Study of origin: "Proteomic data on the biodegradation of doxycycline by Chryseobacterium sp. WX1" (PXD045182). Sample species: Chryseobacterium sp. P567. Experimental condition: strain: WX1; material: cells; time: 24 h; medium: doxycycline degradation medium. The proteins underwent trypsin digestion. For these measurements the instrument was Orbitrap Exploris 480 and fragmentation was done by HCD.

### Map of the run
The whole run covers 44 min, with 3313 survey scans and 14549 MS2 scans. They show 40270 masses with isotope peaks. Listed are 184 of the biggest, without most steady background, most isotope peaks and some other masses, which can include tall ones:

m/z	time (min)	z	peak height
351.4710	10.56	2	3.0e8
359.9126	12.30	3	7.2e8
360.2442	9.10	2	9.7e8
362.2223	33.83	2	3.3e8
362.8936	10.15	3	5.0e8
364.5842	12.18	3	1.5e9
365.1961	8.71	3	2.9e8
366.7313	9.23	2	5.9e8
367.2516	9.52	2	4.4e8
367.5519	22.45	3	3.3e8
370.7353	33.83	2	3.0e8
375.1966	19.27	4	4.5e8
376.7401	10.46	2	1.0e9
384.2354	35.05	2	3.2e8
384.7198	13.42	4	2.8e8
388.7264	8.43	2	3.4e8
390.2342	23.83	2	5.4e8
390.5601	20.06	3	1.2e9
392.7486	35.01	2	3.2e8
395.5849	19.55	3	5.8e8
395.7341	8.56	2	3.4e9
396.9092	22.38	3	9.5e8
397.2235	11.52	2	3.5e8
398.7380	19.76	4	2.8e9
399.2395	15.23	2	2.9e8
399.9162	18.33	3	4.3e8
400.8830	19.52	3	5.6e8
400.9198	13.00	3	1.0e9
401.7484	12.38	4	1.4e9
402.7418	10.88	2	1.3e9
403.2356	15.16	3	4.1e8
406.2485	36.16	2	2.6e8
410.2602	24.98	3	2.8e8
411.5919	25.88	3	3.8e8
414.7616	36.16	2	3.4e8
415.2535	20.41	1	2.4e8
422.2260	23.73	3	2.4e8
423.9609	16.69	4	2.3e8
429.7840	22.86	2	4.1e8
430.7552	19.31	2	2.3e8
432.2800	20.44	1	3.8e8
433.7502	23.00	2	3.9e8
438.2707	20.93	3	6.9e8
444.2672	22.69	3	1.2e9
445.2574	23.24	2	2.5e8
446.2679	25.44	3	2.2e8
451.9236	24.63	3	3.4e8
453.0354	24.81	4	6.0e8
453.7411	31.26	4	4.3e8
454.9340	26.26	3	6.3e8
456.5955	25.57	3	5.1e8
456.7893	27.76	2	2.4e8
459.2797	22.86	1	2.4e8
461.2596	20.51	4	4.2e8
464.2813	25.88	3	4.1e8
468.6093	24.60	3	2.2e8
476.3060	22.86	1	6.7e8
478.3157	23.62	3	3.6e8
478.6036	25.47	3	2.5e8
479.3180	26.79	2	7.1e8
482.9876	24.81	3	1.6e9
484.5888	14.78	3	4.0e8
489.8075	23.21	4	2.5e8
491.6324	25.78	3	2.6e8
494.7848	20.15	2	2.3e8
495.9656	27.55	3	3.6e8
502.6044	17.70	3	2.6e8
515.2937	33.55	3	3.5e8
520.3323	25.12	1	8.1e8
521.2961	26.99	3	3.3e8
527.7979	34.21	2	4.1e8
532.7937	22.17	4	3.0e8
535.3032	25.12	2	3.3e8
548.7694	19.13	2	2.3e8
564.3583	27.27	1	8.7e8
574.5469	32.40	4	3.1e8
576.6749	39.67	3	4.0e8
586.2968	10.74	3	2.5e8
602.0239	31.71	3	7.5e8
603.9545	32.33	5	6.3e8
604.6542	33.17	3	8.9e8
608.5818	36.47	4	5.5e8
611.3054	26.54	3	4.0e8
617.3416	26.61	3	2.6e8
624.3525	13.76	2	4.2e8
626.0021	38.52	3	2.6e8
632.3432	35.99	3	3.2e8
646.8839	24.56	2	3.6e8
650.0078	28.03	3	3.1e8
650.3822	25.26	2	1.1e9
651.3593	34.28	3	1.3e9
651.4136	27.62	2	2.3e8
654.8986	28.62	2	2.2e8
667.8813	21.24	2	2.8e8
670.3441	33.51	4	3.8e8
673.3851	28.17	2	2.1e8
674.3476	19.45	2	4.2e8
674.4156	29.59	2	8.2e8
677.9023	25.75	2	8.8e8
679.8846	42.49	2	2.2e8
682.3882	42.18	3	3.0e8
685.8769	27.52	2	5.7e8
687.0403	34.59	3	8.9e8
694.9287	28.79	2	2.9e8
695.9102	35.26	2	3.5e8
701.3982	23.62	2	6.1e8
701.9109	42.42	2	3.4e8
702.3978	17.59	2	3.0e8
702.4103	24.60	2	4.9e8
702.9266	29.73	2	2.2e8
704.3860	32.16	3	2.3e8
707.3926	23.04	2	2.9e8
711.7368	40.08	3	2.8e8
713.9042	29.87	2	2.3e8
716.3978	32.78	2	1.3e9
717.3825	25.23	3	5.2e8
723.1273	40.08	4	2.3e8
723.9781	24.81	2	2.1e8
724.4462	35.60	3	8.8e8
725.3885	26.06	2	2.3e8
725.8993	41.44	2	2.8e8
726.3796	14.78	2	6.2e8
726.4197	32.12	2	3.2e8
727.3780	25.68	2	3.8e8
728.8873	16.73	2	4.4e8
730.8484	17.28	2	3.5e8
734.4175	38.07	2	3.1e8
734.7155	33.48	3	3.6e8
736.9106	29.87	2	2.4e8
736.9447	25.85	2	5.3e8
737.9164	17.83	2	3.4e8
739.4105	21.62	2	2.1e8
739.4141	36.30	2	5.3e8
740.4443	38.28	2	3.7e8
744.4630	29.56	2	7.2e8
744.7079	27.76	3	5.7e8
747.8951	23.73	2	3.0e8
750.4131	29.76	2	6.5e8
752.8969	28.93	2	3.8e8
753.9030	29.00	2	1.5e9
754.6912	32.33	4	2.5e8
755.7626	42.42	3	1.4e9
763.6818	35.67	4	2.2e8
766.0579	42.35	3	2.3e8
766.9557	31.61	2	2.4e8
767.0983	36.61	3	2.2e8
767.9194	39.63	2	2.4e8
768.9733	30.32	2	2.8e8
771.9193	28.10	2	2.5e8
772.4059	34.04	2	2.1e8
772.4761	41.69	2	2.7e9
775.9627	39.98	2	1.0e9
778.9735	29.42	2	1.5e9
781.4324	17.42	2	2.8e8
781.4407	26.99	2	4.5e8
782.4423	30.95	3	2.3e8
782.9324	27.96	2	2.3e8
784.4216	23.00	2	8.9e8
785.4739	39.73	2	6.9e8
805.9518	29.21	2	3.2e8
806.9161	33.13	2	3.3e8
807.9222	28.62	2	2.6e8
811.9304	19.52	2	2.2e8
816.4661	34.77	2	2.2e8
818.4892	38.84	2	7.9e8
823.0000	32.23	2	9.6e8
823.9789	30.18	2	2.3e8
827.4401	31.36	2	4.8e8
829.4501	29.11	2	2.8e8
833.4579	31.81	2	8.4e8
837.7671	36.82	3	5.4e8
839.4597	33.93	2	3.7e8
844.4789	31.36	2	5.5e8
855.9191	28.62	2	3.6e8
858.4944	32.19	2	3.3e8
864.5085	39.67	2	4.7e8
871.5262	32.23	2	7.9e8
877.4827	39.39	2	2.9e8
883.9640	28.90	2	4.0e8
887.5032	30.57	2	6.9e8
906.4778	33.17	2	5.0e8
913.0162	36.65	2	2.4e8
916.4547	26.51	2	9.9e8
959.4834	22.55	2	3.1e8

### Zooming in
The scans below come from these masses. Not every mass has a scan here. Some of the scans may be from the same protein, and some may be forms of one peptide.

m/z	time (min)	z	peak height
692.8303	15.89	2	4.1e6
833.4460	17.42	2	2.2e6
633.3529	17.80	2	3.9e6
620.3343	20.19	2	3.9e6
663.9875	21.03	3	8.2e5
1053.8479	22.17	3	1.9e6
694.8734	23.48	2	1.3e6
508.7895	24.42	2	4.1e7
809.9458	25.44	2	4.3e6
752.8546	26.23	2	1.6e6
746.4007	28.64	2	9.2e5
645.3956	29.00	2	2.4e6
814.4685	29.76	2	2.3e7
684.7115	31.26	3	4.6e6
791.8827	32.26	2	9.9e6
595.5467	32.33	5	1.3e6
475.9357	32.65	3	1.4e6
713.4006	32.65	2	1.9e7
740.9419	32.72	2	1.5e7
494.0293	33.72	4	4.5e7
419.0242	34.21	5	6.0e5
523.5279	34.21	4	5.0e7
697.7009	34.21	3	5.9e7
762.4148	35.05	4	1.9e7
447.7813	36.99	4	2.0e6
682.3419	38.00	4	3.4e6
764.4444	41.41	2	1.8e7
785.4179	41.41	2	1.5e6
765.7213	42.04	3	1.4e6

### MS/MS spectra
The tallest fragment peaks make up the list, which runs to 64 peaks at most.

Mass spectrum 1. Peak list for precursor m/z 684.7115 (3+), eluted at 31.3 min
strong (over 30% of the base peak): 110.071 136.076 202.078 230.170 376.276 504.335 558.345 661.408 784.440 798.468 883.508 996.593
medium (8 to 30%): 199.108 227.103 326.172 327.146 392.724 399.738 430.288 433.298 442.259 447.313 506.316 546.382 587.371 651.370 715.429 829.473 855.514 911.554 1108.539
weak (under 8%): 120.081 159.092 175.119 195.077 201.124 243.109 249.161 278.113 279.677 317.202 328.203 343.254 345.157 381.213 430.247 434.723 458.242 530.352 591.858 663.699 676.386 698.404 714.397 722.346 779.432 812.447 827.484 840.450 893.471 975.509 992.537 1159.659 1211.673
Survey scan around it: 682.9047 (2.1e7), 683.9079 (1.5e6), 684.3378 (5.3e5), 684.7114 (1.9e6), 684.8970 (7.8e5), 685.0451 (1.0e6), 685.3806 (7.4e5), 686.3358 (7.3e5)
Fragment assignments:
376.28 → y1 +K[TMT6plex]
447.31 → y2 +A
504.34 → y3 +G
651.37 → y4 +M[Oxidation]
779.43 → y5 +Q
893.47 → y6 +N
317.20 → b1 +[TMT6plex]-S
430.29 → b2 +L
558.35 → b3 +Q
784.44 → b5 +PE
883.51 → b6 +V
996.59 → b7 +L
1159.66 → b8 +Y
587.37 → y4-CH4SO
715.43 → y5-CH4SO
829.47 → y6-CH4SO
992.54 → y7-CH4SO
530.35 → a3
855.51 → a6
199.11 → int PE-CO
227.10 → int PE
243.11 → int NQ
278.11 → int YN
326.17 → int PEV
136.08 → immonium Y
230.17 → cleaved tag
First choice: [TMT6plex]-SLQPEVLYNQM[Oxidation]GAK[TMT6plex]
How sure: confident
Not ruled out: -
From: PorT family protein (EU348_10875, A0A411DMS7, Chryseobacterium indologenes)

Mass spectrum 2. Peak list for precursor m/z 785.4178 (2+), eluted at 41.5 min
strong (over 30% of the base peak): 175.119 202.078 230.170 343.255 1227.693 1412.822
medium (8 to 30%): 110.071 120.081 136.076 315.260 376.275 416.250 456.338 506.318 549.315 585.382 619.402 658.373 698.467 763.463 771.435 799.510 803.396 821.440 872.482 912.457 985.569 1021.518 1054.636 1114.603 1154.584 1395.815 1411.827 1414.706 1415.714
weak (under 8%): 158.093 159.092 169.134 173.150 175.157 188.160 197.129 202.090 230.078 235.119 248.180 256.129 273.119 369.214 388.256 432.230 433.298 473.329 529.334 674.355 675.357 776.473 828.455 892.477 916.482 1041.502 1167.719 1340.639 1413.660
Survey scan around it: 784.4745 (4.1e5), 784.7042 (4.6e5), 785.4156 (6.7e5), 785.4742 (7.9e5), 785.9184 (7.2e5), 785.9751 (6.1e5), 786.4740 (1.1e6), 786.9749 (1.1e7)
Fragment assignments:
175.12 → y1 +R
549.32 → y5
912.46 → y8 +YAE
1041.50 → y9 +E
1154.58 → y10 +I
416.25 → b1 +[TMT6plex]-W
529.33 → b2 +I
658.37 → b3 +E
821.44 → b4 +Y
892.48 → b5 +A
1021.52 → b6 +E
158.09 → y1-NH3
388.26 → a1
120.08 → immonium F
136.08 → immonium Y
159.09 → immonium W
230.17 → cleaved tag
First choice: [TMT6plex]-WIEYAELGGFR
How sure: confident
Not ruled out: -
From: Alpha-amlyase (EU348_09385, A0A411DLZ1, Chryseobacterium indologenes)

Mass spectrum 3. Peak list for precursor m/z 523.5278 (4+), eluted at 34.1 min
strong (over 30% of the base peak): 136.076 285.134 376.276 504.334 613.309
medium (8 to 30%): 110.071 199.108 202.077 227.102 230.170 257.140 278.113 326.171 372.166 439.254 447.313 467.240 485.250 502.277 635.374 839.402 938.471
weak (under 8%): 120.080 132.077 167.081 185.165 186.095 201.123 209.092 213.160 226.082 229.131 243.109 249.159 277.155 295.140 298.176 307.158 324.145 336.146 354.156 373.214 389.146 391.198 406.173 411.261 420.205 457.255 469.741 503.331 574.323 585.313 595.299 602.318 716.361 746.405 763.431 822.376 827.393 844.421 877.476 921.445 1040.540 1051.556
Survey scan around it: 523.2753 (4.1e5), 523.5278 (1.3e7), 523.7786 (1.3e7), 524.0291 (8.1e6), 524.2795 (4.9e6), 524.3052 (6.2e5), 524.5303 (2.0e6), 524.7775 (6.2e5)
Compared with scan 1, the neutral mass is about 38.97 Da heavier. Recurring here: scan 1's y1, y2 and y3.
Fragment assignments:
376.28 → y1 +K[TMT6plex]
447.31 → y2 +A
504.33 → y3 +G
635.37 → y4 +M
763.43 → y5 +Q
877.48 → y6 +N
1040.54 → y7 +Y
285.13 → b2 +HF
372.17 → b3 +S
485.25 → b4 +L
613.31 → b5 +Q
307.16 → b5(2+)
839.40 → b7 +PE
420.21 → b7(2+)
938.47 → b8 +V
469.74 → b8(2+)
1051.56 → b9 +L
746.41 → y5-NH3
354.16 → b3-H2O
467.24 → b4-H2O
595.30 → b5-H2O
822.38 → b7-NH3
921.45 → b8-NH3
257.14 → a2
457.26 → a4
585.31 → a5
185.17 → int VL-CO
199.11 → int PE-CO
201.12 → int SL
209.09 → int PE-H2O
213.16 → int VL
227.10 → int PE
243.11 → int NQ
249.16 → int LY-CO
277.16 → int LY
278.11 → int YN
326.17 → int PEV
391.20 → int LYN
406.17 → int YNQ
439.25 → int PEVL
602.32 → int PEVLY
716.36 → int PEVLYN
110.07 → immonium H
120.08 → immonium F
136.08 → immonium Y
230.17 → cleaved tag
First choice: HFSLQPEVLYNQMGAK[TMT6plex]
How sure: confident
Not ruled out: -
From: PorT family protein (EU348_10875, A0A411DMS7, Chryseobacterium indologenes)

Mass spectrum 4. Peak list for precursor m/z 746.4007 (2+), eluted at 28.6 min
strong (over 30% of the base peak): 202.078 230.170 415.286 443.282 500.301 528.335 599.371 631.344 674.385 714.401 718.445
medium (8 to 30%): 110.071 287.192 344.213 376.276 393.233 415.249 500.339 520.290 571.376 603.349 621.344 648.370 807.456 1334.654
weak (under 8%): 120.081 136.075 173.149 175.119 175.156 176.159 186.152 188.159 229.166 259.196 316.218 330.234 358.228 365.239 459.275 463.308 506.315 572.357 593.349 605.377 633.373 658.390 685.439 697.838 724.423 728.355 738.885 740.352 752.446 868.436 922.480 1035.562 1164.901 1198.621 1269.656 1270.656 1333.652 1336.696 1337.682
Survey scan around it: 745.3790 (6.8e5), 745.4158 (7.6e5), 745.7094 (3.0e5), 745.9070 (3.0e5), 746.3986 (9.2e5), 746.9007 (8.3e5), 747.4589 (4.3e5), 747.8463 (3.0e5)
Fragment assignments:
376.28 → y1 +K[TMT6plex]
724.42 → y5
393.23 → b1 +[TMT6plex]-Y
506.32 → b2 +L
621.34 → b3 +D
807.46 → y6-CH4SO
922.48 → y7-CH4SO
1035.56 → y8-CH4SO
365.24 → a1
593.35 → a3
714.40 → p-CH4SO(2+)
120.08 → immonium F
136.08 → immonium Y
230.17 → cleaved tag
First choice: [TMT6plex]-YLDM[Oxidation]GSGFK[TMT6plex]
How sure: fairly confident
Not ruled out: -
From: Diaminopimelate decarboxylase (lysA, A0A411DP86, Chryseobacterium indologenes)

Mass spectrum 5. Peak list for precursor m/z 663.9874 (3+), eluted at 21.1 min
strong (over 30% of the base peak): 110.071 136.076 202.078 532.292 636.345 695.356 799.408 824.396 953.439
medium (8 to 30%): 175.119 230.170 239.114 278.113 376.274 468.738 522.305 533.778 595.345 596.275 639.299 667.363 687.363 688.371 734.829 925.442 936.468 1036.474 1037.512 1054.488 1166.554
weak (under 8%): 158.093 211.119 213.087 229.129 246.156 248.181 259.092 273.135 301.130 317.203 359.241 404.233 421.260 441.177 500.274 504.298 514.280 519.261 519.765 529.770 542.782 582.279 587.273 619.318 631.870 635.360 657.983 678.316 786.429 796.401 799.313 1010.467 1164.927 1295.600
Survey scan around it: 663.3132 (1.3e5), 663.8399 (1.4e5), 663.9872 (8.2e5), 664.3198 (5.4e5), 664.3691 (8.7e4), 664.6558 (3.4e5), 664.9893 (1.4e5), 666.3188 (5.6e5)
Fragment assignments:
175.12 → y1 +R
246.16 → y2 +A
359.24 → y3 +L
522.31 → y4 +Y
636.35 → y5 +N
799.41 → y6 +Y
936.47 → y7 +H
468.74 → y7(2+)
1037.51 → y8 +T
519.26 → y8(2+)
1166.55 → y9 +E
1295.60 → y10 +E
317.20 → b1 +[TMT6plex]-S
404.23 → b2 +S
532.29 → b3 +Q
695.36 → b4 +Y
824.40 → b5 +E
953.44 → b6 +E
1054.49 → b7 +T
596.28 → b8(2+) +H
734.83 → b10(2+) +YN
158.09 → y1-NH3
229.13 → y2-NH3
619.32 → y5-NH3
639.30 → y10-H2O(2+)
514.28 → b3-H2O
1036.47 → b7-H2O
587.27 → b8-H2O(2+)
504.30 → a3
667.36 → a4
796.40 → a5
925.44 → a6
657.98 → p-H2O(3+)
211.12 → int TH-CO
239.11 → int TH
259.09 → int EE
273.14 → int HY-CO
278.11 → int YN
301.13 → int HY
441.18 → int YNY
110.07 → immonium H
136.08 → immonium Y
230.17 → cleaved tag
519.77 → y8(2+) M+1
First choice: [TMT6plex]-SSQYEETHYNYLAR
How sure: confident
Not ruled out: -
From: Vgr family protein (EU348_20590, A0A411DSY7, Chryseobacterium indologenes)

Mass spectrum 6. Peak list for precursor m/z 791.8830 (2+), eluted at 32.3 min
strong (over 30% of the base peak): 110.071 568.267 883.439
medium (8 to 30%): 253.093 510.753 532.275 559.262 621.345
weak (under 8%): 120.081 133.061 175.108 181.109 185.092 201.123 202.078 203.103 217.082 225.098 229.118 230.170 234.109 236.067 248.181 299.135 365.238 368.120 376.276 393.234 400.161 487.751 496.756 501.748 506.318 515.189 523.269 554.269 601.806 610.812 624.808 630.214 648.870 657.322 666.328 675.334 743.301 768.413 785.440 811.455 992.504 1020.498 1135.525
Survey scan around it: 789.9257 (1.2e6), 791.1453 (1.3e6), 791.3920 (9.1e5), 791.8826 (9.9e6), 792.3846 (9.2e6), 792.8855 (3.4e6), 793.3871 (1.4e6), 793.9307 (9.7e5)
Fragment assignments:
133.06 → y1 +N
234.11 → y2 +T
393.23 → b1 +[TMT6plex]-Y
506.32 → b2 +I
621.35 → b3 +D
768.41 → b4 +F
883.44 → b5 +D
1020.50 → b6 +H
510.75 → b6(2+)
1135.53 → b7 +D
568.27 → b7(2+)
624.81 → b8(2+) +I
675.33 → b9(2+) +T
217.08 → y2-NH3
501.75 → b6-H2O(2+)
559.26 → b7-H2O(2+)
666.33 → b9-H2O(2+)
365.24 → a1
992.50 → a6
175.11 → int TT-CO
185.09 → int TT-H2O
201.12 → int ID-CO
203.10 → int TT
225.10 → int DH-CO
229.12 → int ID
253.09 → int DH
368.12 → int DHD
400.16 → int FDH
515.19 → int DFDH
110.07 → immonium H
120.08 → immonium F
230.17 → cleaved tag
First choice: [TMT6plex]-YIDFDHDITTN
How sure: confident
Not ruled out: -
From: TssN family type VI secretion system protein (EU348_11195, A0A411DMX2, Chryseobacterium indologenes)

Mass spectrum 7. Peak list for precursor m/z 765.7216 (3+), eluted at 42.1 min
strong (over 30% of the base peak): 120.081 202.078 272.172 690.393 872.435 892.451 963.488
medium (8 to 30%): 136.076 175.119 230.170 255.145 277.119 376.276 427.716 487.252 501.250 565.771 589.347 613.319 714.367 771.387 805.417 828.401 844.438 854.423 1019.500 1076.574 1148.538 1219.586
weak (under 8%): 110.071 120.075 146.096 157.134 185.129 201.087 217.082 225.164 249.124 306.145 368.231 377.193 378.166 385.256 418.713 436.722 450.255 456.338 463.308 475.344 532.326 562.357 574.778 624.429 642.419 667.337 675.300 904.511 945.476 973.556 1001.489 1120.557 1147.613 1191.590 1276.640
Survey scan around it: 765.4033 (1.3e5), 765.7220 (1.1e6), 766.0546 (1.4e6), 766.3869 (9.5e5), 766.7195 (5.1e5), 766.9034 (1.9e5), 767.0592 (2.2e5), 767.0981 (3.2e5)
Fragment assignments:
175.12 → y1 +R
272.17 → y2 +P
385.26 → y3 +I
532.33 → y4 +F
589.35 → y5 +G
690.39 → y6 +T
805.42 → y7 +D
892.45 → y8 +S
963.49 → y9 +A
1076.57 → y10 +I
1147.61 → y11 +A
450.26 → b2 +[TMT6plex]-GY
613.32 → b3 +Y
714.37 → b4 +T
771.39 → b5 +G
872.44 → b6 +T
1019.50 → b7 +F
1148.54 → b8 +E
1219.59 → b9 +A
255.15 → y2-NH3
368.23 → y3-NH3
945.48 → y9-H2O
854.42 → b6-H2O
1001.49 → b7-H2O
844.44 → a6
1120.56 → a8
1191.59 → a9
157.13 → int AI-CO
185.13 → int AI
201.09 → int EA
217.08 → int DT
249.12 → int TF
277.12 → int FE
306.15 → int GTF
378.17 → int TFE
120.08 → immonium F
136.08 → immonium Y
230.17 → cleaved tag
First choice: [TMT6plex]-GYYTGTFEAIASDTGFIPR
How sure: confident
Not ruled out: -
From: Vgr family protein (EU348_20590, A0A411DSY7, Chryseobacterium indologenes)

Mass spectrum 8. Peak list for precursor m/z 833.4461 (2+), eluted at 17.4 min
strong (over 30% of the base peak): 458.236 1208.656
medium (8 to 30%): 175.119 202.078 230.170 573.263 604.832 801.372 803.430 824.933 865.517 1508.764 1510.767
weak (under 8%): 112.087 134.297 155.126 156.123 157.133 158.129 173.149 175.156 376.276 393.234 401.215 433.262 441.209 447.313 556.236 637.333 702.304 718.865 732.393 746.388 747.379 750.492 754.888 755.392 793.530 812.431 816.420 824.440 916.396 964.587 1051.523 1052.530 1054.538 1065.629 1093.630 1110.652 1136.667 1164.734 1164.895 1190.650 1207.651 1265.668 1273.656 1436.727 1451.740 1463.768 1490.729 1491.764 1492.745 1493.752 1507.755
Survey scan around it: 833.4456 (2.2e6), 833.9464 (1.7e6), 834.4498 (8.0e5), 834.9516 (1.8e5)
Fragment assignments:
175.12 → y1 +R
401.22 → y3 +PE
458.24 → y4 +G
573.26 → y5 +D
702.30 → y6 +E
801.37 → y7 +V
916.40 → y8 +D
1273.66 → y9 +K[TMT6plex]
637.33 → y9(2+)
393.23 → b1 +[TMT6plex]-Y
750.49 → b2 +K[TMT6plex]
865.52 → b3 +D
964.59 → b4 +V
1093.63 → b5 +E
1208.66 → b6 +D
604.83 → b6(2+)
1265.67 → b7 +G
1491.76 → b9 +PE
746.39 → b9(2+)
441.21 → y4-NH3
556.24 → y5-NH3
1190.65 → b6-H2O
1065.63 → a5
824.44 → p-H2O(2+)
824.93 → p-NH3(2+)
112.09 → immonium R-NH3
230.17 → cleaved tag
First choice: [TMT6plex]-YK[TMT6plex]DVEDGPER
How sure: confident
Not ruled out: -
From: Vgr family protein (EU348_20590, A0A411DSY7, Chryseobacterium indologenes)

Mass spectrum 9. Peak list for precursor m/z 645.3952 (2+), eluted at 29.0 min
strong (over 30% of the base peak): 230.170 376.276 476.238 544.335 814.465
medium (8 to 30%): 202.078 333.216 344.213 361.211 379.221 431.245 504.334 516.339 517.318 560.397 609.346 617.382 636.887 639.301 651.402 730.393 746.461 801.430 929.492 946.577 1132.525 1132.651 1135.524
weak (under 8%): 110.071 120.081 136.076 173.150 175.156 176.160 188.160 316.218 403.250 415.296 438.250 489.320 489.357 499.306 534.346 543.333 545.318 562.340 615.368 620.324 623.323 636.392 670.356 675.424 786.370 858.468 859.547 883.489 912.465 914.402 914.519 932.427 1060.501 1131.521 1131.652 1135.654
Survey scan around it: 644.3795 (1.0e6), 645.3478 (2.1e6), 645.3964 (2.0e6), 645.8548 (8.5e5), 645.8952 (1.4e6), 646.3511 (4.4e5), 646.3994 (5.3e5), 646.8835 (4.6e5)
Fragment assignments:
376.28 → y1 +K[TMT6plex]
489.36 → y2 +L
560.40 → y3 +A
675.42 → y4 +D
746.46 → y5 +A
859.55 → y6 +I
946.58 → y7 +S
344.21 → b1 +[TMT6plex]-N
431.25 → b2 +S
615.37 → b4 +IA
730.39 → b5 +D
801.43 → b6 +A
914.52 → b7 +L
316.22 → a1
403.25 → a2
516.34 → a3
636.39 → p-H2O(2+)
636.89 → p-NH3(2+)
230.17 → cleaved tag
First choice: [TMT6plex]-NSIADALK[TMT6plex]
How sure: confident
Not ruled out: -
From: DUF5689 domain-containing protein (EU348_17615, A0A411DR90, Chryseobacterium indologenes)

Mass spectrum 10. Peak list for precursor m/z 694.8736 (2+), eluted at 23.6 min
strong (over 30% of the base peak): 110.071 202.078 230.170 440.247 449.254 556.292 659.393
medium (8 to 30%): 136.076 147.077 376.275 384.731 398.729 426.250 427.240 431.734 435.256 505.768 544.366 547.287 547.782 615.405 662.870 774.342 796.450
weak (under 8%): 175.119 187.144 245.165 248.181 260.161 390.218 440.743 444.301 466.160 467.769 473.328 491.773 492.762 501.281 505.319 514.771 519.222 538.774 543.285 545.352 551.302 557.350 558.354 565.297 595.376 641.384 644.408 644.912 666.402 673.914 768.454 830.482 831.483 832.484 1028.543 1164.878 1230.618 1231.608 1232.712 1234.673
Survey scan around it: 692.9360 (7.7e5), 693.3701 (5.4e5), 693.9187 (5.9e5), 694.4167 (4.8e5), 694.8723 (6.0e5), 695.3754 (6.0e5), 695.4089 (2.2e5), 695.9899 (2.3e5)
Fragment assignments:
147.08 → y1 +Q
260.16 → y2 +L
444.30 → b2 +[TMT6plex]-TL
545.35 → b3 +T
659.39 → b4 +N
796.45 → b5 +H
398.73 → b5(2+)
449.25 → b6(2+) +T
1028.54 → b7 +M
514.77 → b7(2+)
565.30 → b8(2+) +T
641.38 → b4-H2O
390.22 → b5-NH3(2+)
440.25 → b6-H2O(2+)
440.74 → b6-NH3(2+)
505.77 → b7-H2O(2+)
556.29 → b8-H2O(2+)
768.45 → a5
110.07 → immonium H
230.17 → cleaved tag
First choice: [TMT6plex]-TLTNHTMTLQ
How sure: confident
Not ruled out: -
From: Uroporphyrinogen decarboxylase (hemE, A0A0N0ZW07, Chryseobacterium indologenes)

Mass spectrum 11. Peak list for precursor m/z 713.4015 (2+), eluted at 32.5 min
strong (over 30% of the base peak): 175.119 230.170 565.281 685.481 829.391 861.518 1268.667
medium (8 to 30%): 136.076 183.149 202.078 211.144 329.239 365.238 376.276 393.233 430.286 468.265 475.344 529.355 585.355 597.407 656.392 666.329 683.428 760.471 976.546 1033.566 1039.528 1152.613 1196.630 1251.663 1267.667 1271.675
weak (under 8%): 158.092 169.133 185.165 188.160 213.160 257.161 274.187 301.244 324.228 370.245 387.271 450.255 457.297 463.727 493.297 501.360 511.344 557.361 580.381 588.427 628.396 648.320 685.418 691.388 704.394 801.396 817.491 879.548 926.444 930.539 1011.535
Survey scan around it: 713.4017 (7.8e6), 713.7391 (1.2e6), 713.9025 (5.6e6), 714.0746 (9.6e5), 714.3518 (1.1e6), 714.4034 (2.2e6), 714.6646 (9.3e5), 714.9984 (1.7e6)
Fragment assignments:
175.12 → y1 +R
274.19 → y2 +V
387.27 → y3 +L
597.41 → y5 +PI
760.47 → y6 +Y
861.52 → y7 +T
976.55 → y8 +N[Deamidated]
1033.57 → y9 +G
393.23 → b1 +[TMT6plex]-Y
450.26 → b2 +G
565.28 → b3 +N[Deamidated]
666.33 → b4 +T
829.39 → b5 +Y
926.44 → b6 +P
1039.53 → b7 +I
1152.61 → b8 +L
158.09 → y1-NH3
257.16 → y2-NH3
370.25 → y3-NH3
580.38 → y5-NH3
648.32 → b4-H2O
365.24 → a1
801.40 → a5
1011.54 → a7
704.39 → p-H2O(2+)
183.15 → int PI-CO
185.17 → int LV-CO
211.14 → int PI
213.16 → int LV
324.23 → int PIL
136.08 → immonium Y
230.17 → cleaved tag
First choice: [TMT6plex]-YGN[Deamidated]TYPILVR
How sure: confident
Not ruled out: -
From: Diaminopimelate decarboxylase (lysA, A0A411DP86, Chryseobacterium indologenes)

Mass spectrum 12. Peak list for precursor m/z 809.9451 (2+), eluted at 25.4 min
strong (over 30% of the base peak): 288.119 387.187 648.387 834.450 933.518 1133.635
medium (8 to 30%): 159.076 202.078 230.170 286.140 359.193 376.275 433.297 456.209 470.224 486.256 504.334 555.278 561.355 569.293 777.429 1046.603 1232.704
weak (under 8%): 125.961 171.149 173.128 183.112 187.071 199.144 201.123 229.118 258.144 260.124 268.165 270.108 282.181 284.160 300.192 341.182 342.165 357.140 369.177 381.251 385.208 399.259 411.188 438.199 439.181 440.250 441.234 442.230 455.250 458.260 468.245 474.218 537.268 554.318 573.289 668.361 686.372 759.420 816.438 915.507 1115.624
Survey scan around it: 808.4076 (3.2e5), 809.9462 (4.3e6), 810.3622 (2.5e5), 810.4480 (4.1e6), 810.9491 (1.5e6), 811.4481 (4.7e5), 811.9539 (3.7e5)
Fragment assignments:
376.28 → y1 +K[TMT6plex]
433.30 → y2 +G
504.33 → y3 +A
561.36 → y4 +G
648.39 → y5 +S
777.43 → y6 +E
834.45 → y7 +G
933.52 → y8 +V
1046.60 → y9 +I
1133.64 → y10 +S
1232.70 → y11 +V
759.42 → y14(2+) +GEV
159.08 → b2 +TG
288.12 → b3 +E
387.19 → b4 +V
486.26 → b5 +V
573.29 → b6 +S
686.37 → b7 +I
816.44 → y7-H2O
915.51 → y8-H2O
458.26 → y8-H2O(2+)
1115.62 → y10-H2O
270.11 → b3-H2O
369.18 → b4-H2O
468.25 → b5-H2O
555.28 → b6-H2O
668.36 → b7-H2O
260.12 → a3
359.19 → a4
171.15 → int VV-CO
173.13 → int SI-CO
183.11 → int SI-H2O
187.07 → int GE
199.14 → int VV
201.12 → int SI
229.12 → int EV
282.18 → int VSI-H2O
286.14 → int GEV
300.19 → int VSI
385.21 → int GEVV
399.26 → int VVSI
230.17 → cleaved tag
First choice: TGEVVSIVGESGAGK[TMT6plex]
How sure: confident
Not ruled out: -
From: ABC transporter ATP-binding protein (EU348_21625, A0A411DTC8, Chryseobacterium indologenes)

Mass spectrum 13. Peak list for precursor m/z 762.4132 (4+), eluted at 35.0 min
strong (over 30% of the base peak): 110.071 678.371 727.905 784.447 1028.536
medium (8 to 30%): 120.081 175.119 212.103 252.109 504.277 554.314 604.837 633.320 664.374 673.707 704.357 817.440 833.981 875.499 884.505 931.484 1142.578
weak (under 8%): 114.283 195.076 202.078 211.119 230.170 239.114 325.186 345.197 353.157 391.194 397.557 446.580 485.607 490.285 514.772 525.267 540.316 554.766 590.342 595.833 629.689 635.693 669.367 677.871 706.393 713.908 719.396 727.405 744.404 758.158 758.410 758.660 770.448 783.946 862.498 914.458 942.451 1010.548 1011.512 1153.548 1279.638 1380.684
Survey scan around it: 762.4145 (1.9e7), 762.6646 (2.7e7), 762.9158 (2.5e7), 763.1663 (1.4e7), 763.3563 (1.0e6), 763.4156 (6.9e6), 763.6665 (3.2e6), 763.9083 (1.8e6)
Fragment assignments:
175.12 → y1 +R
391.19 → y3 +TD
504.28 → y4 +I
633.32 → y5 +E
704.36 → y6 +A
817.44 → y7 +L
931.48 → y8 +N
1028.54 → y9 +P
514.77 → y9(2+)
1142.58 → y10 +N
1279.64 → y11 +H
1380.68 → y12 +T
345.20 → b1 +[TMT6plex]-D
490.29 → b4(2+) +K[TMT6plex]YN
554.31 → b5(2+) +Q
604.84 → b6(2+) +T
678.37 → b7(2+) +F
727.91 → b8(2+) +V
784.45 → b9(2+) +I
833.98 → b10(2+) +V
884.51 → b11(2+) +T
635.69 → b12(3+) +H
673.71 → b13(3+) +N
914.46 → y8-NH3
1011.51 → y9-NH3
595.83 → b6-H2O(2+)
669.37 → b7-H2O(2+)
719.40 → b8-NH3(2+)
875.50 → b11-H2O(2+)
758.16 → p-NH3(4+)
211.12 → int TH-CO
212.10 → int NP
239.11 → int TH
252.11 → int HN
325.19 → int PNL
353.16 → int THN
525.27 → int PNLAE
110.07 → immonium H
120.08 → immonium F
230.17 → cleaved tag
758.41 → p-NH3(4+) M+1
758.66 → p-NH3(4+) M+2
First choice: [TMT6plex]-DK[TMT6plex]YNQTFVIVTHNPNLAEITDR
How sure: confident
Not ruled out: -
From: ABC transporter ATP-binding protein (EU348_21625, A0A411DTC8, Chryseobacterium indologenes)

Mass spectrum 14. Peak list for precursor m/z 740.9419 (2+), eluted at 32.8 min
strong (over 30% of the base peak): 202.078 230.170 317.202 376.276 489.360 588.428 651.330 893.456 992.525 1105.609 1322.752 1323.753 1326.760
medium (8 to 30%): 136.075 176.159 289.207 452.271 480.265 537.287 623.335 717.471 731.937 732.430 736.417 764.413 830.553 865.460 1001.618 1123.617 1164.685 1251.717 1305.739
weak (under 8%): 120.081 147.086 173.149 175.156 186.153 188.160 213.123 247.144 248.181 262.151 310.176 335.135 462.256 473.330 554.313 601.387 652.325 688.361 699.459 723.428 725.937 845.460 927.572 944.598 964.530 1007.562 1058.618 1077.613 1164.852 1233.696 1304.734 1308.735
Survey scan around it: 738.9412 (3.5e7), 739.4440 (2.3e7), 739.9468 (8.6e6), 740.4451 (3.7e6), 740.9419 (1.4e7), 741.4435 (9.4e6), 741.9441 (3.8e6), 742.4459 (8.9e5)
Fragment assignments:
376.28 → y1 +K[TMT6plex]
489.36 → y2 +L
588.43 → y3 +V
717.47 → y4 +E
830.55 → y5 +L
944.60 → y6 +N
1001.62 → y7 +G
1164.69 → y8 +Y
317.20 → b1 +[TMT6plex]-S
480.27 → b2 +Y
537.29 → b3 +G
651.33 → b4 +N
764.41 → b5 +L
893.46 → b6 +E
992.53 → b7 +V
1105.61 → b8 +L
699.46 → y4-H2O
927.57 → y6-NH3
462.26 → b2-H2O
289.21 → a1
452.27 → a2
623.34 → a4
736.42 → a5
865.46 → a6
964.53 → a7
1077.61 → a8
731.94 → p-H2O(2+)
732.43 → p-NH3(2+)
335.14 → int YGN
136.08 → immonium Y
230.17 → cleaved tag
First choice: [TMT6plex]-SYGNLEVLK[TMT6plex]
How sure: confident
Not ruled out: -
From: ABC transporter ATP-binding protein (EU348_21625, A0A411DTC8, Chryseobacterium indologenes)

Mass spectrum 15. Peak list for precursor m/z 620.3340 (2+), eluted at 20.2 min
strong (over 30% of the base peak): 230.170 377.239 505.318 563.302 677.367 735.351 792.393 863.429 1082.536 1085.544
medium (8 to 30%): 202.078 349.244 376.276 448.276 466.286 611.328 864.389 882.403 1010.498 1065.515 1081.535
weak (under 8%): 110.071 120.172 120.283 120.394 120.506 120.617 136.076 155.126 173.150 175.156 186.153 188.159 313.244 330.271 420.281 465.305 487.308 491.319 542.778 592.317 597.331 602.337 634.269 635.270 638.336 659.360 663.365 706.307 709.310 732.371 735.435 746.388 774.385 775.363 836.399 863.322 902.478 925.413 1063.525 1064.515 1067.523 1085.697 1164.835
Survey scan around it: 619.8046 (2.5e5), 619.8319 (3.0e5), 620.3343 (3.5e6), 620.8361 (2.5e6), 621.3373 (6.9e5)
Fragment assignments:
376.28 → y1 +K[TMT6plex]
505.32 → y2 +E
677.37 → y4 +GD
792.39 → y5 +N[Deamidated]
863.43 → y6 +A
377.24 → b1 +[TMT6plex]-F
448.28 → b2 +A
563.30 → b3 +N[Deamidated]
735.35 → b5 +GD
864.39 → b6 +E
487.31 → y2-H2O
602.34 → y3-H2O
659.36 → y4-H2O
774.39 → y5-H2O
775.36 → y5-NH3
349.24 → a1
420.28 → a2
836.40 → a6
611.33 → p-H2O(2+)
230.17 → cleaved tag
First choice: [TMT6plex]-FAN[Deamidated]GDEK[TMT6plex]
How sure: confident
Not ruled out: -
From: Alpha-amlyase (EU348_09385, A0A411DLZ1, Chryseobacterium indologenes)

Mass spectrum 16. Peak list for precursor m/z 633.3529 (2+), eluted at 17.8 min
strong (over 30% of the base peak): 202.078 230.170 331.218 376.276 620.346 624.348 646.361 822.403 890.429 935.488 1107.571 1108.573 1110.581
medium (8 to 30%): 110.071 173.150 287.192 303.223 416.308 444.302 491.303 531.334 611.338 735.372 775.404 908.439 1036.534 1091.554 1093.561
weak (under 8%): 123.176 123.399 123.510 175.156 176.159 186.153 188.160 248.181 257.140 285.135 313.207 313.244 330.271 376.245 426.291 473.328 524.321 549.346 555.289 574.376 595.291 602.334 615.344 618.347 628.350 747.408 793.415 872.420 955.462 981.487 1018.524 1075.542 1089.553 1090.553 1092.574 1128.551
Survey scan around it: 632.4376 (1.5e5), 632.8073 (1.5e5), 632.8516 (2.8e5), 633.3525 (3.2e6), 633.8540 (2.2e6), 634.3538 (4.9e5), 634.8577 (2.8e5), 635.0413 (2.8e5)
Fragment assignments:
376.28 → y1 +K[TMT6plex]
491.30 → y2 +D
620.35 → y3 +E
735.37 → y4 +D
822.40 → y5 +S
935.49 → y6 +L
331.22 → b1 +[TMT6plex]-T
444.30 → b2 +L
531.33 → b3 +S
646.36 → b4 +D
775.40 → b5 +E
890.43 → b6 +D
602.33 → y3-H2O
426.29 → b2-H2O
628.35 → b4-H2O
872.42 → b6-H2O
303.22 → a1
416.31 → a2
747.41 → a5
624.35 → p-H2O(2+)
230.17 → cleaved tag
First choice: [TMT6plex]-TLSDEDK[TMT6plex]
How sure: fairly confident
Not ruled out: -
From: a variant or close relative of DUF885 domain-containing protein (EU348_18890, A0A411DRY4, Chryseobacterium indologenes)

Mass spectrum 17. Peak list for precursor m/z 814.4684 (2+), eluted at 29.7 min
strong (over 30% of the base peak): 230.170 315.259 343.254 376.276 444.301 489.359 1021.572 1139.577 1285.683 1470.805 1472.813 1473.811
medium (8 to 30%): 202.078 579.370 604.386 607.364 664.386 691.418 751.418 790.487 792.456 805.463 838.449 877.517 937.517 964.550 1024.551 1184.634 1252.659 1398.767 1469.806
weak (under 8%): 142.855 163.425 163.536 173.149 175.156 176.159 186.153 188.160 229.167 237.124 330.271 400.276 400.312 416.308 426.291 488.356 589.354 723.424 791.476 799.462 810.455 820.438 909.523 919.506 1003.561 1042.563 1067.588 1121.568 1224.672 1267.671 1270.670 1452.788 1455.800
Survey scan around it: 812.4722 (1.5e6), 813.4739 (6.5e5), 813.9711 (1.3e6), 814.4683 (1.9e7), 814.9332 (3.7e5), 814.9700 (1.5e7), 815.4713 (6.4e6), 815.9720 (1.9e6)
Fragment assignments: -
First choice: unassigned

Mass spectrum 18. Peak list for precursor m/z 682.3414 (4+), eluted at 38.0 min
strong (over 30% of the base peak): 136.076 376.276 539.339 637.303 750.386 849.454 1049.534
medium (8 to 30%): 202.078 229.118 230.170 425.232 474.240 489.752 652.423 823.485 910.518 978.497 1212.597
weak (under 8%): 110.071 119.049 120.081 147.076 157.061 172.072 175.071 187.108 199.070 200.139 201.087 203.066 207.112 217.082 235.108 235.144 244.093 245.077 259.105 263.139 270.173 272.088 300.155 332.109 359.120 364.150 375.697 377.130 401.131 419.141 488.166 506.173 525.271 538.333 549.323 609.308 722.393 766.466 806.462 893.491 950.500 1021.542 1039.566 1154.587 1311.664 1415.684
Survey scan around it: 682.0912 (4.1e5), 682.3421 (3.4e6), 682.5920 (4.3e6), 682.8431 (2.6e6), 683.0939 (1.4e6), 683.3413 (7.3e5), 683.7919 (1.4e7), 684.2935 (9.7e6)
Fragment assignments:
376.28 → y1 +K[TMT6plex]
539.34 → y2 +Y
270.17 → y2(2+)
652.42 → y3 +I
766.47 → y4 +N
823.49 → y5 +G
910.52 → y6 +S
1039.57 → y7 +E
1154.59 → y8 +D
1415.68 → y11 +SSS
474.24 → b2 +[TMT6plex]-ED
637.30 → b3 +Y
750.39 → b4 +I
849.45 → b5 +V
978.50 → b6 +E
1049.53 → b7 +A
1212.60 → b8 +Y
1311.66 → b9 +V
806.46 → y5-NH3
893.49 → y6-NH3
1021.54 → y7-H2O
609.31 → a3
722.39 → a4
950.50 → a6
147.08 → int SS-CO
157.06 → int SS-H2O
172.07 → int GN
175.07 → int SS
187.11 → int VS
199.07 → int ES-H2O
201.09 → int EA
203.07 → int SD
207.11 → int AY-CO
217.08 → int ES
229.12 → int VE
235.11 → int AY
235.14 → int YV-CO
245.08 → int DE
259.11 → int SGN
263.14 → int YV
300.16 → int VEA
332.11 → int SDE
364.15 → int EAY
377.13 → int SSSD
419.14 → int SSDE
136.08 → immonium Y
230.17 → cleaved tag
First choice: [TMT6plex]-EDYIVEAYVSSSDESGNIYK[TMT6plex]
How sure: confident
Not ruled out: -
From: DUF5689 domain-containing protein (EU348_17615, A0A411DR90, Chryseobacterium indologenes)

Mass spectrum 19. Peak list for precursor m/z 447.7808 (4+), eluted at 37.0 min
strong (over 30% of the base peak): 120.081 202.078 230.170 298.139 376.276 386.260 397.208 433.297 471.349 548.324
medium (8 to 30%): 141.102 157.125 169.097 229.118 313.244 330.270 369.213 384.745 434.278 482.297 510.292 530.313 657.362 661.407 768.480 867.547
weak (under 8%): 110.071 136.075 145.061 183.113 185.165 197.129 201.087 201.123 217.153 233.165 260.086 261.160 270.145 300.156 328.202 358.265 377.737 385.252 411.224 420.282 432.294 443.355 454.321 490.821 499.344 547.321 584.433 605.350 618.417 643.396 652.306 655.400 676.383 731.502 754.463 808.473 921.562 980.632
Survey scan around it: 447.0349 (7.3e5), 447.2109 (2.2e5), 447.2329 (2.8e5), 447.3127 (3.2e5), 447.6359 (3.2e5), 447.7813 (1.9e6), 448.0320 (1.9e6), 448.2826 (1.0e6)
Fragment assignments:
376.28 → y1 +K[TMT6plex]
433.30 → y2 +G
217.15 → y2(2+)
548.32 → y3 +D
661.41 → y4 +L
808.47 → y5 +F
921.56 → y6 +L
471.35 → b2 +LK[TMT6plex]
768.48 → b5 +PAE
384.75 → b5(2+)
867.55 → b6 +V
434.28 → b6(2+)
980.63 → b7 +L
490.82 → b7(2+)
358.27 → y1-H2O
530.31 → y3-H2O
643.40 → y4-H2O
454.32 → b2-NH3
443.36 → a2
141.10 → int PA-CO
169.10 → int PA
201.09 → int AE
201.12 → int EV-CO
229.12 → int EV
233.17 → int LF-CO
261.16 → int LF
298.14 → int PAE
300.16 → int AEV
397.21 → int PAEV
510.29 → int PAEVL
655.40 → int K[TMT6plex]PAE
657.36 → int PAEVLF
120.08 → immonium F
230.17 → cleaved tag
First choice: LK[TMT6plex]PAEVLFLDGK[TMT6plex]
How sure: confident
Not ruled out: -
From: Diaminopimelate decarboxylase (lysA, A0A411DP86, Chryseobacterium indologenes)

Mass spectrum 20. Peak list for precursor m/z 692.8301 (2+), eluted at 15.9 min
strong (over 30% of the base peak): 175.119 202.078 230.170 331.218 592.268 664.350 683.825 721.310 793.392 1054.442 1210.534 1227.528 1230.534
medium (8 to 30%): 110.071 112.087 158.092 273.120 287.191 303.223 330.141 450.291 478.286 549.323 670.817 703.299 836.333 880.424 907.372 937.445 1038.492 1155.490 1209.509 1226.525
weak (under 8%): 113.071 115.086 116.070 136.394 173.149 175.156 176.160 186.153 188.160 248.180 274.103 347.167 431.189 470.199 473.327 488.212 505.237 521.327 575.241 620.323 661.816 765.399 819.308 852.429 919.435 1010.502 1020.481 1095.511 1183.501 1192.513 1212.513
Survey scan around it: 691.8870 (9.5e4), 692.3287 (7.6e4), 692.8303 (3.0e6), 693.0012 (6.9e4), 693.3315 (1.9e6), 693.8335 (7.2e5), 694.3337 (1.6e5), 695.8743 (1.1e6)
Fragment assignments:
175.12 → y1 +R
347.17 → y3 +GD
505.24 → y5 +GT
592.27 → y6 +S
721.31 → y7 +E
836.33 → y8 +D
907.37 → y9 +A
1054.44 → y10 +F
331.22 → b1 +[TMT6plex]-T
478.29 → b2 +F
549.32 → b3 +A
664.35 → b4 +D
793.39 → b5 +E
880.42 → b6 +S
937.45 → b7 +G
1038.49 → b8 +T
1095.51 → b9 +G
1210.53 → b10 +D
158.09 → y1-NH3
273.12 → y2-NH3
330.14 → y3-NH3
431.19 → y4-NH3
488.21 → y5-NH3
575.24 → y6-NH3
703.30 → y7-H2O
819.31 → y8-NH3
919.44 → b7-H2O
1020.48 → b8-H2O
303.22 → a1
450.29 → a2
521.33 → a3
765.40 → a5
852.43 → a6
1010.50 → a8
683.83 → p-H2O(2+)
274.10 → int ESG
112.09 → immonium R-NH3
230.17 → cleaved tag
First choice: [TMT6plex]-TFADESGTGDR
How sure: confident
Not ruled out: -
From: DUF5689 domain-containing protein (EU348_17615, A0A411DR90, Chryseobacterium indologenes)

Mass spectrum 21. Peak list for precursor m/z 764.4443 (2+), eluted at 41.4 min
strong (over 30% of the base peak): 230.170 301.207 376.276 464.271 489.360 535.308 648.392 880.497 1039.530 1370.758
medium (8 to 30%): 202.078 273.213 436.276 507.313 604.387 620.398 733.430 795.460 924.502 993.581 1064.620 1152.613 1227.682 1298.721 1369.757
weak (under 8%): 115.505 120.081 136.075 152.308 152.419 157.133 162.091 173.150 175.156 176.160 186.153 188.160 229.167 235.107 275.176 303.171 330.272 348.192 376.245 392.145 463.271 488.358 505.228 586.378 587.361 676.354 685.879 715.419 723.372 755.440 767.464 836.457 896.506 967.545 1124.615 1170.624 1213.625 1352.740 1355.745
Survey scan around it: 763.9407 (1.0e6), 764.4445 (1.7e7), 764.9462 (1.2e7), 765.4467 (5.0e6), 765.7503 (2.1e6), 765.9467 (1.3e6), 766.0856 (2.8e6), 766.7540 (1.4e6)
Fragment assignments:
376.28 → y1 +K[TMT6plex]
489.36 → y2 +L
604.39 → y3 +D
733.43 → y4 +E
880.50 → y5 +F
993.58 → y6 +L
1064.62 → y7 +A
1227.68 → y8 +Y
301.21 → b1 +[TMT6plex]-A
464.27 → b2 +Y
535.31 → b3 +A
648.39 → b4 +L
795.46 → b5 +F
924.50 → b6 +E
1039.53 → b7 +D
1152.61 → b8 +L
586.38 → y3-H2O
587.36 → y3-NH3
715.42 → y4-H2O
273.21 → a1
436.28 → a2
507.31 → a3
620.40 → a4
767.46 → a5
896.51 → a6
1124.62 → a8
755.44 → p-H2O(2+)
235.11 → int YA
348.19 → int YAL
392.15 → int FED
505.23 → int LFED
120.08 → immonium F
136.08 → immonium Y
230.17 → cleaved tag
First choice: [TMT6plex]-AYALFEDLK[TMT6plex]
How sure: confident
Not ruled out: -
From: ABC transporter ATP-binding protein (EU348_21625, A0A411DTC8, Chryseobacterium indologenes)

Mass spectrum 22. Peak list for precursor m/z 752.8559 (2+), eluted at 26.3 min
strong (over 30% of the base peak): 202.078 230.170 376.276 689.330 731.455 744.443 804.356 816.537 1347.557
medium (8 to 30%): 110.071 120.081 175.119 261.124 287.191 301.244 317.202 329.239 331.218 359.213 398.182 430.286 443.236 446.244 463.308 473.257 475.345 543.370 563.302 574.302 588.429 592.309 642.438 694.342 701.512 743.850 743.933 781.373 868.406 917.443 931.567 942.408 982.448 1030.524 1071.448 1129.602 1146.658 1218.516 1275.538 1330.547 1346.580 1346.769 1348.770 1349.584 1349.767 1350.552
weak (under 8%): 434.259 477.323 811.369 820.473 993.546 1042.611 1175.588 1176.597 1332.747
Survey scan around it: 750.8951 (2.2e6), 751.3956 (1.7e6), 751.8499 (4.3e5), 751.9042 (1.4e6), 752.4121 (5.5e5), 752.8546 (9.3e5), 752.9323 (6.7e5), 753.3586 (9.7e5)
Fragment assignments:
175.12 → y1 +R
811.37 → y7
942.41 → y8 +M
1071.45 → y9 +E
1218.52 → y10 +F
287.19 → b1 +[TMT6plex]-G
434.26 → b2 +F
563.30 → b3 +E
694.34 → b4 +M
781.37 → b5 +S
868.41 → b6 +S
982.45 → b7 +N
743.85 → p-H2O(2+)
120.08 → immonium F
230.17 → cleaved tag
First choice: [TMT6plex]-GFEMSSNFNSR
How sure: confident
Not ruled out: -
From: Diaminopimelate decarboxylase (lysA, A0A411DP86, Chryseobacterium indologenes)

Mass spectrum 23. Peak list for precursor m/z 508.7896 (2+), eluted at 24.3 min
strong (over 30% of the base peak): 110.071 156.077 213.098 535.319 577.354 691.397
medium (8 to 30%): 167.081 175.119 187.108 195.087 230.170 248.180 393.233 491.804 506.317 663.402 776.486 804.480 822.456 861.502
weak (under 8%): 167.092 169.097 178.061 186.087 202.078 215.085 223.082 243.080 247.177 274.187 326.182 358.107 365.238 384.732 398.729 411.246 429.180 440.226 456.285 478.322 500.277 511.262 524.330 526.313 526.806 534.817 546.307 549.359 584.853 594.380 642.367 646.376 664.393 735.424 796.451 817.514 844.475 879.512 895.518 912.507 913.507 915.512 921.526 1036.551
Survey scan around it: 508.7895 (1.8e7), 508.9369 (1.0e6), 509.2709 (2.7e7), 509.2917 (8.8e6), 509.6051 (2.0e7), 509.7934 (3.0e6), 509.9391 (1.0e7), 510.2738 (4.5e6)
Fragment assignments:
156.08 → y1 +H
213.10 → y2 +G
326.18 → y3 +L
440.23 → y4 +N
511.26 → y5 +A
393.23 → b1 +[TMT6plex]-Y
506.32 → b2 +I
577.35 → b3 +A
691.40 → b4 +N
804.48 → b5 +L
861.50 → b6 +G
195.09 → y2-H2O
844.48 → b6-NH3
365.24 → a1
478.32 → a2
549.36 → a3
663.40 → a4
776.49 → a5
500.28 → p-NH3(2+)
186.09 → int AN
110.07 → immonium H
230.17 → cleaved tag
First choice: [TMT6plex]-YIANLGH
How sure: confident
Not ruled out: -
From: Uroporphyrinogen decarboxylase (hemE, A0A0N0ZW07, Chryseobacterium indologenes)

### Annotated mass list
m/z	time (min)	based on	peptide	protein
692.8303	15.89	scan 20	[TMT6plex]-TFADESGTGDR	DUF5689 domain-containing protein (A0A411DR90)
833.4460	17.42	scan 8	[TMT6plex]-YK[TMT6plex]DVEDGPER	Vgr family protein (A0A411DSY7)
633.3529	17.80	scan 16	[TMT6plex]-TLSDEDK[TMT6plex]	a variant or close relative of DUF885 domain-containing protein (A0A411DRY4)
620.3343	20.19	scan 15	[TMT6plex]-FAN[Deamidated]GDEK[TMT6plex]	Alpha-amlyase (A0A411DLZ1)
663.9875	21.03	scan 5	[TMT6plex]-SSQYEETHYNYLAR	Vgr family protein (A0A411DSY7)
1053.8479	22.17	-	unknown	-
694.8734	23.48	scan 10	[TMT6plex]-TLTNHTMTLQ	hemE
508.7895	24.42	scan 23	[TMT6plex]-YIANLGH	hemE
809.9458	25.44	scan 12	TGEVVSIVGESGAGK[TMT6plex]	ABC transporter ATP-binding protein (A0A411DTC8)
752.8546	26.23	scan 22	[TMT6plex]-GFEMSSNFNSR	lysA
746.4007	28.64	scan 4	[TMT6plex]-YLDM[Oxidation]GSGFK[TMT6plex]	lysA
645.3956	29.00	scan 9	[TMT6plex]-NSIADALK[TMT6plex]	DUF5689 domain-containing protein (A0A411DR90)
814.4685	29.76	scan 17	unknown	-
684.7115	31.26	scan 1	[TMT6plex]-SLQPEVLYNQM[Oxidation]GAK[TMT6plex]	PorT family protein (A0A411DMS7)
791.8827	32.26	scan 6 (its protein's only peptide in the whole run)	[TMT6plex]-YIDFDHDITTN	TssN family type VI secretion system protein (A0A411DMX2) (rests on one peptide)
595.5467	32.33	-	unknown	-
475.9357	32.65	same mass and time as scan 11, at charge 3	[TMT6plex]-YGN[Deamidated]TYPILVR	lysA
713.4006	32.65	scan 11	[TMT6plex]-YGN[Deamidated]TYPILVR	lysA
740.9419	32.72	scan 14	[TMT6plex]-SYGNLEVLK[TMT6plex]	ABC transporter ATP-binding protein (A0A411DTC8)
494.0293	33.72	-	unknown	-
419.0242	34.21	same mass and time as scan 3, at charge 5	HFSLQPEVLYNQMGAK[TMT6plex]	PorT family protein (A0A411DMS7)
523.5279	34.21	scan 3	HFSLQPEVLYNQMGAK[TMT6plex]	PorT family protein (A0A411DMS7)
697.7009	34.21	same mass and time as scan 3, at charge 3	HFSLQPEVLYNQMGAK[TMT6plex]	PorT family protein (A0A411DMS7)
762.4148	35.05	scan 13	[TMT6plex]-DK[TMT6plex]YNQTFVIVTHNPNLAEITDR	ABC transporter ATP-binding protein (A0A411DTC8)
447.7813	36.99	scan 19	LK[TMT6plex]PAEVLFLDGK[TMT6plex]	lysA
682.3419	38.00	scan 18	[TMT6plex]-EDYIVEAYVSSSDESGNIYK[TMT6plex]	DUF5689 domain-containing protein (A0A411DR90)
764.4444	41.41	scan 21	[TMT6plex]-AYALFEDLK[TMT6plex]	ABC transporter ATP-binding protein (A0A411DTC8)
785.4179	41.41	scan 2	[TMT6plex]-WIEYAELGGFR	Alpha-amlyase (A0A411DLZ1)
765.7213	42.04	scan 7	[TMT6plex]-GYYTGTFEAIASDTGFIPR	Vgr family protein (A0A411DSY7)

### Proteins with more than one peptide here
- Scans 1 and 3: 2 peptides of PorT family protein (EU348_10875, A0A411DMS7, Chryseobacterium indologenes). These scans cover residues 82-97 of its 239 residues.
- Scans 2 and 15: 2 peptides of Alpha-amlyase (EU348_09385, A0A411DLZ1, Chryseobacterium indologenes). These scans cover residues 132-138 and 318-328 of its 619 residues.
- Scans 4, 11, 19 and 22: 4 peptides of Diaminopimelate decarboxylase (lysA, A0A411DP86, Chryseobacterium indologenes). These scans cover residues 124-133, 212-220 and 357-379 of its 401 residues.
- Scans 5, 7 and 8: 3 peptides of Vgr family protein (EU348_20590, A0A411DSY7, Chryseobacterium indologenes). These scans cover residues 178-187, 267-280 and 450-468 of its 720 residues.
- Scans 9, 18 and 20: 3 peptides of DUF5689 domain-containing protein (EU348_17615, A0A411DR90, Chryseobacterium indologenes). These scans cover residues 65-84, 177-184 and 208-218 of its 468 residues.
- Scans 10 and 23: 2 peptides of Uroporphyrinogen decarboxylase (hemE, A0A0N0ZW07, Chryseobacterium indologenes). These scans cover residues 272-281 and 312-318 of its 345 residues.
- Scans 12, 13, 14 and 21: 4 peptides of ABC transporter ATP-binding protein (EU348_21625, A0A411DTC8, Chryseobacterium indologenes). These scans cover residues 10-18, 26-40, 123-131 and 190-211 of its 222 residues.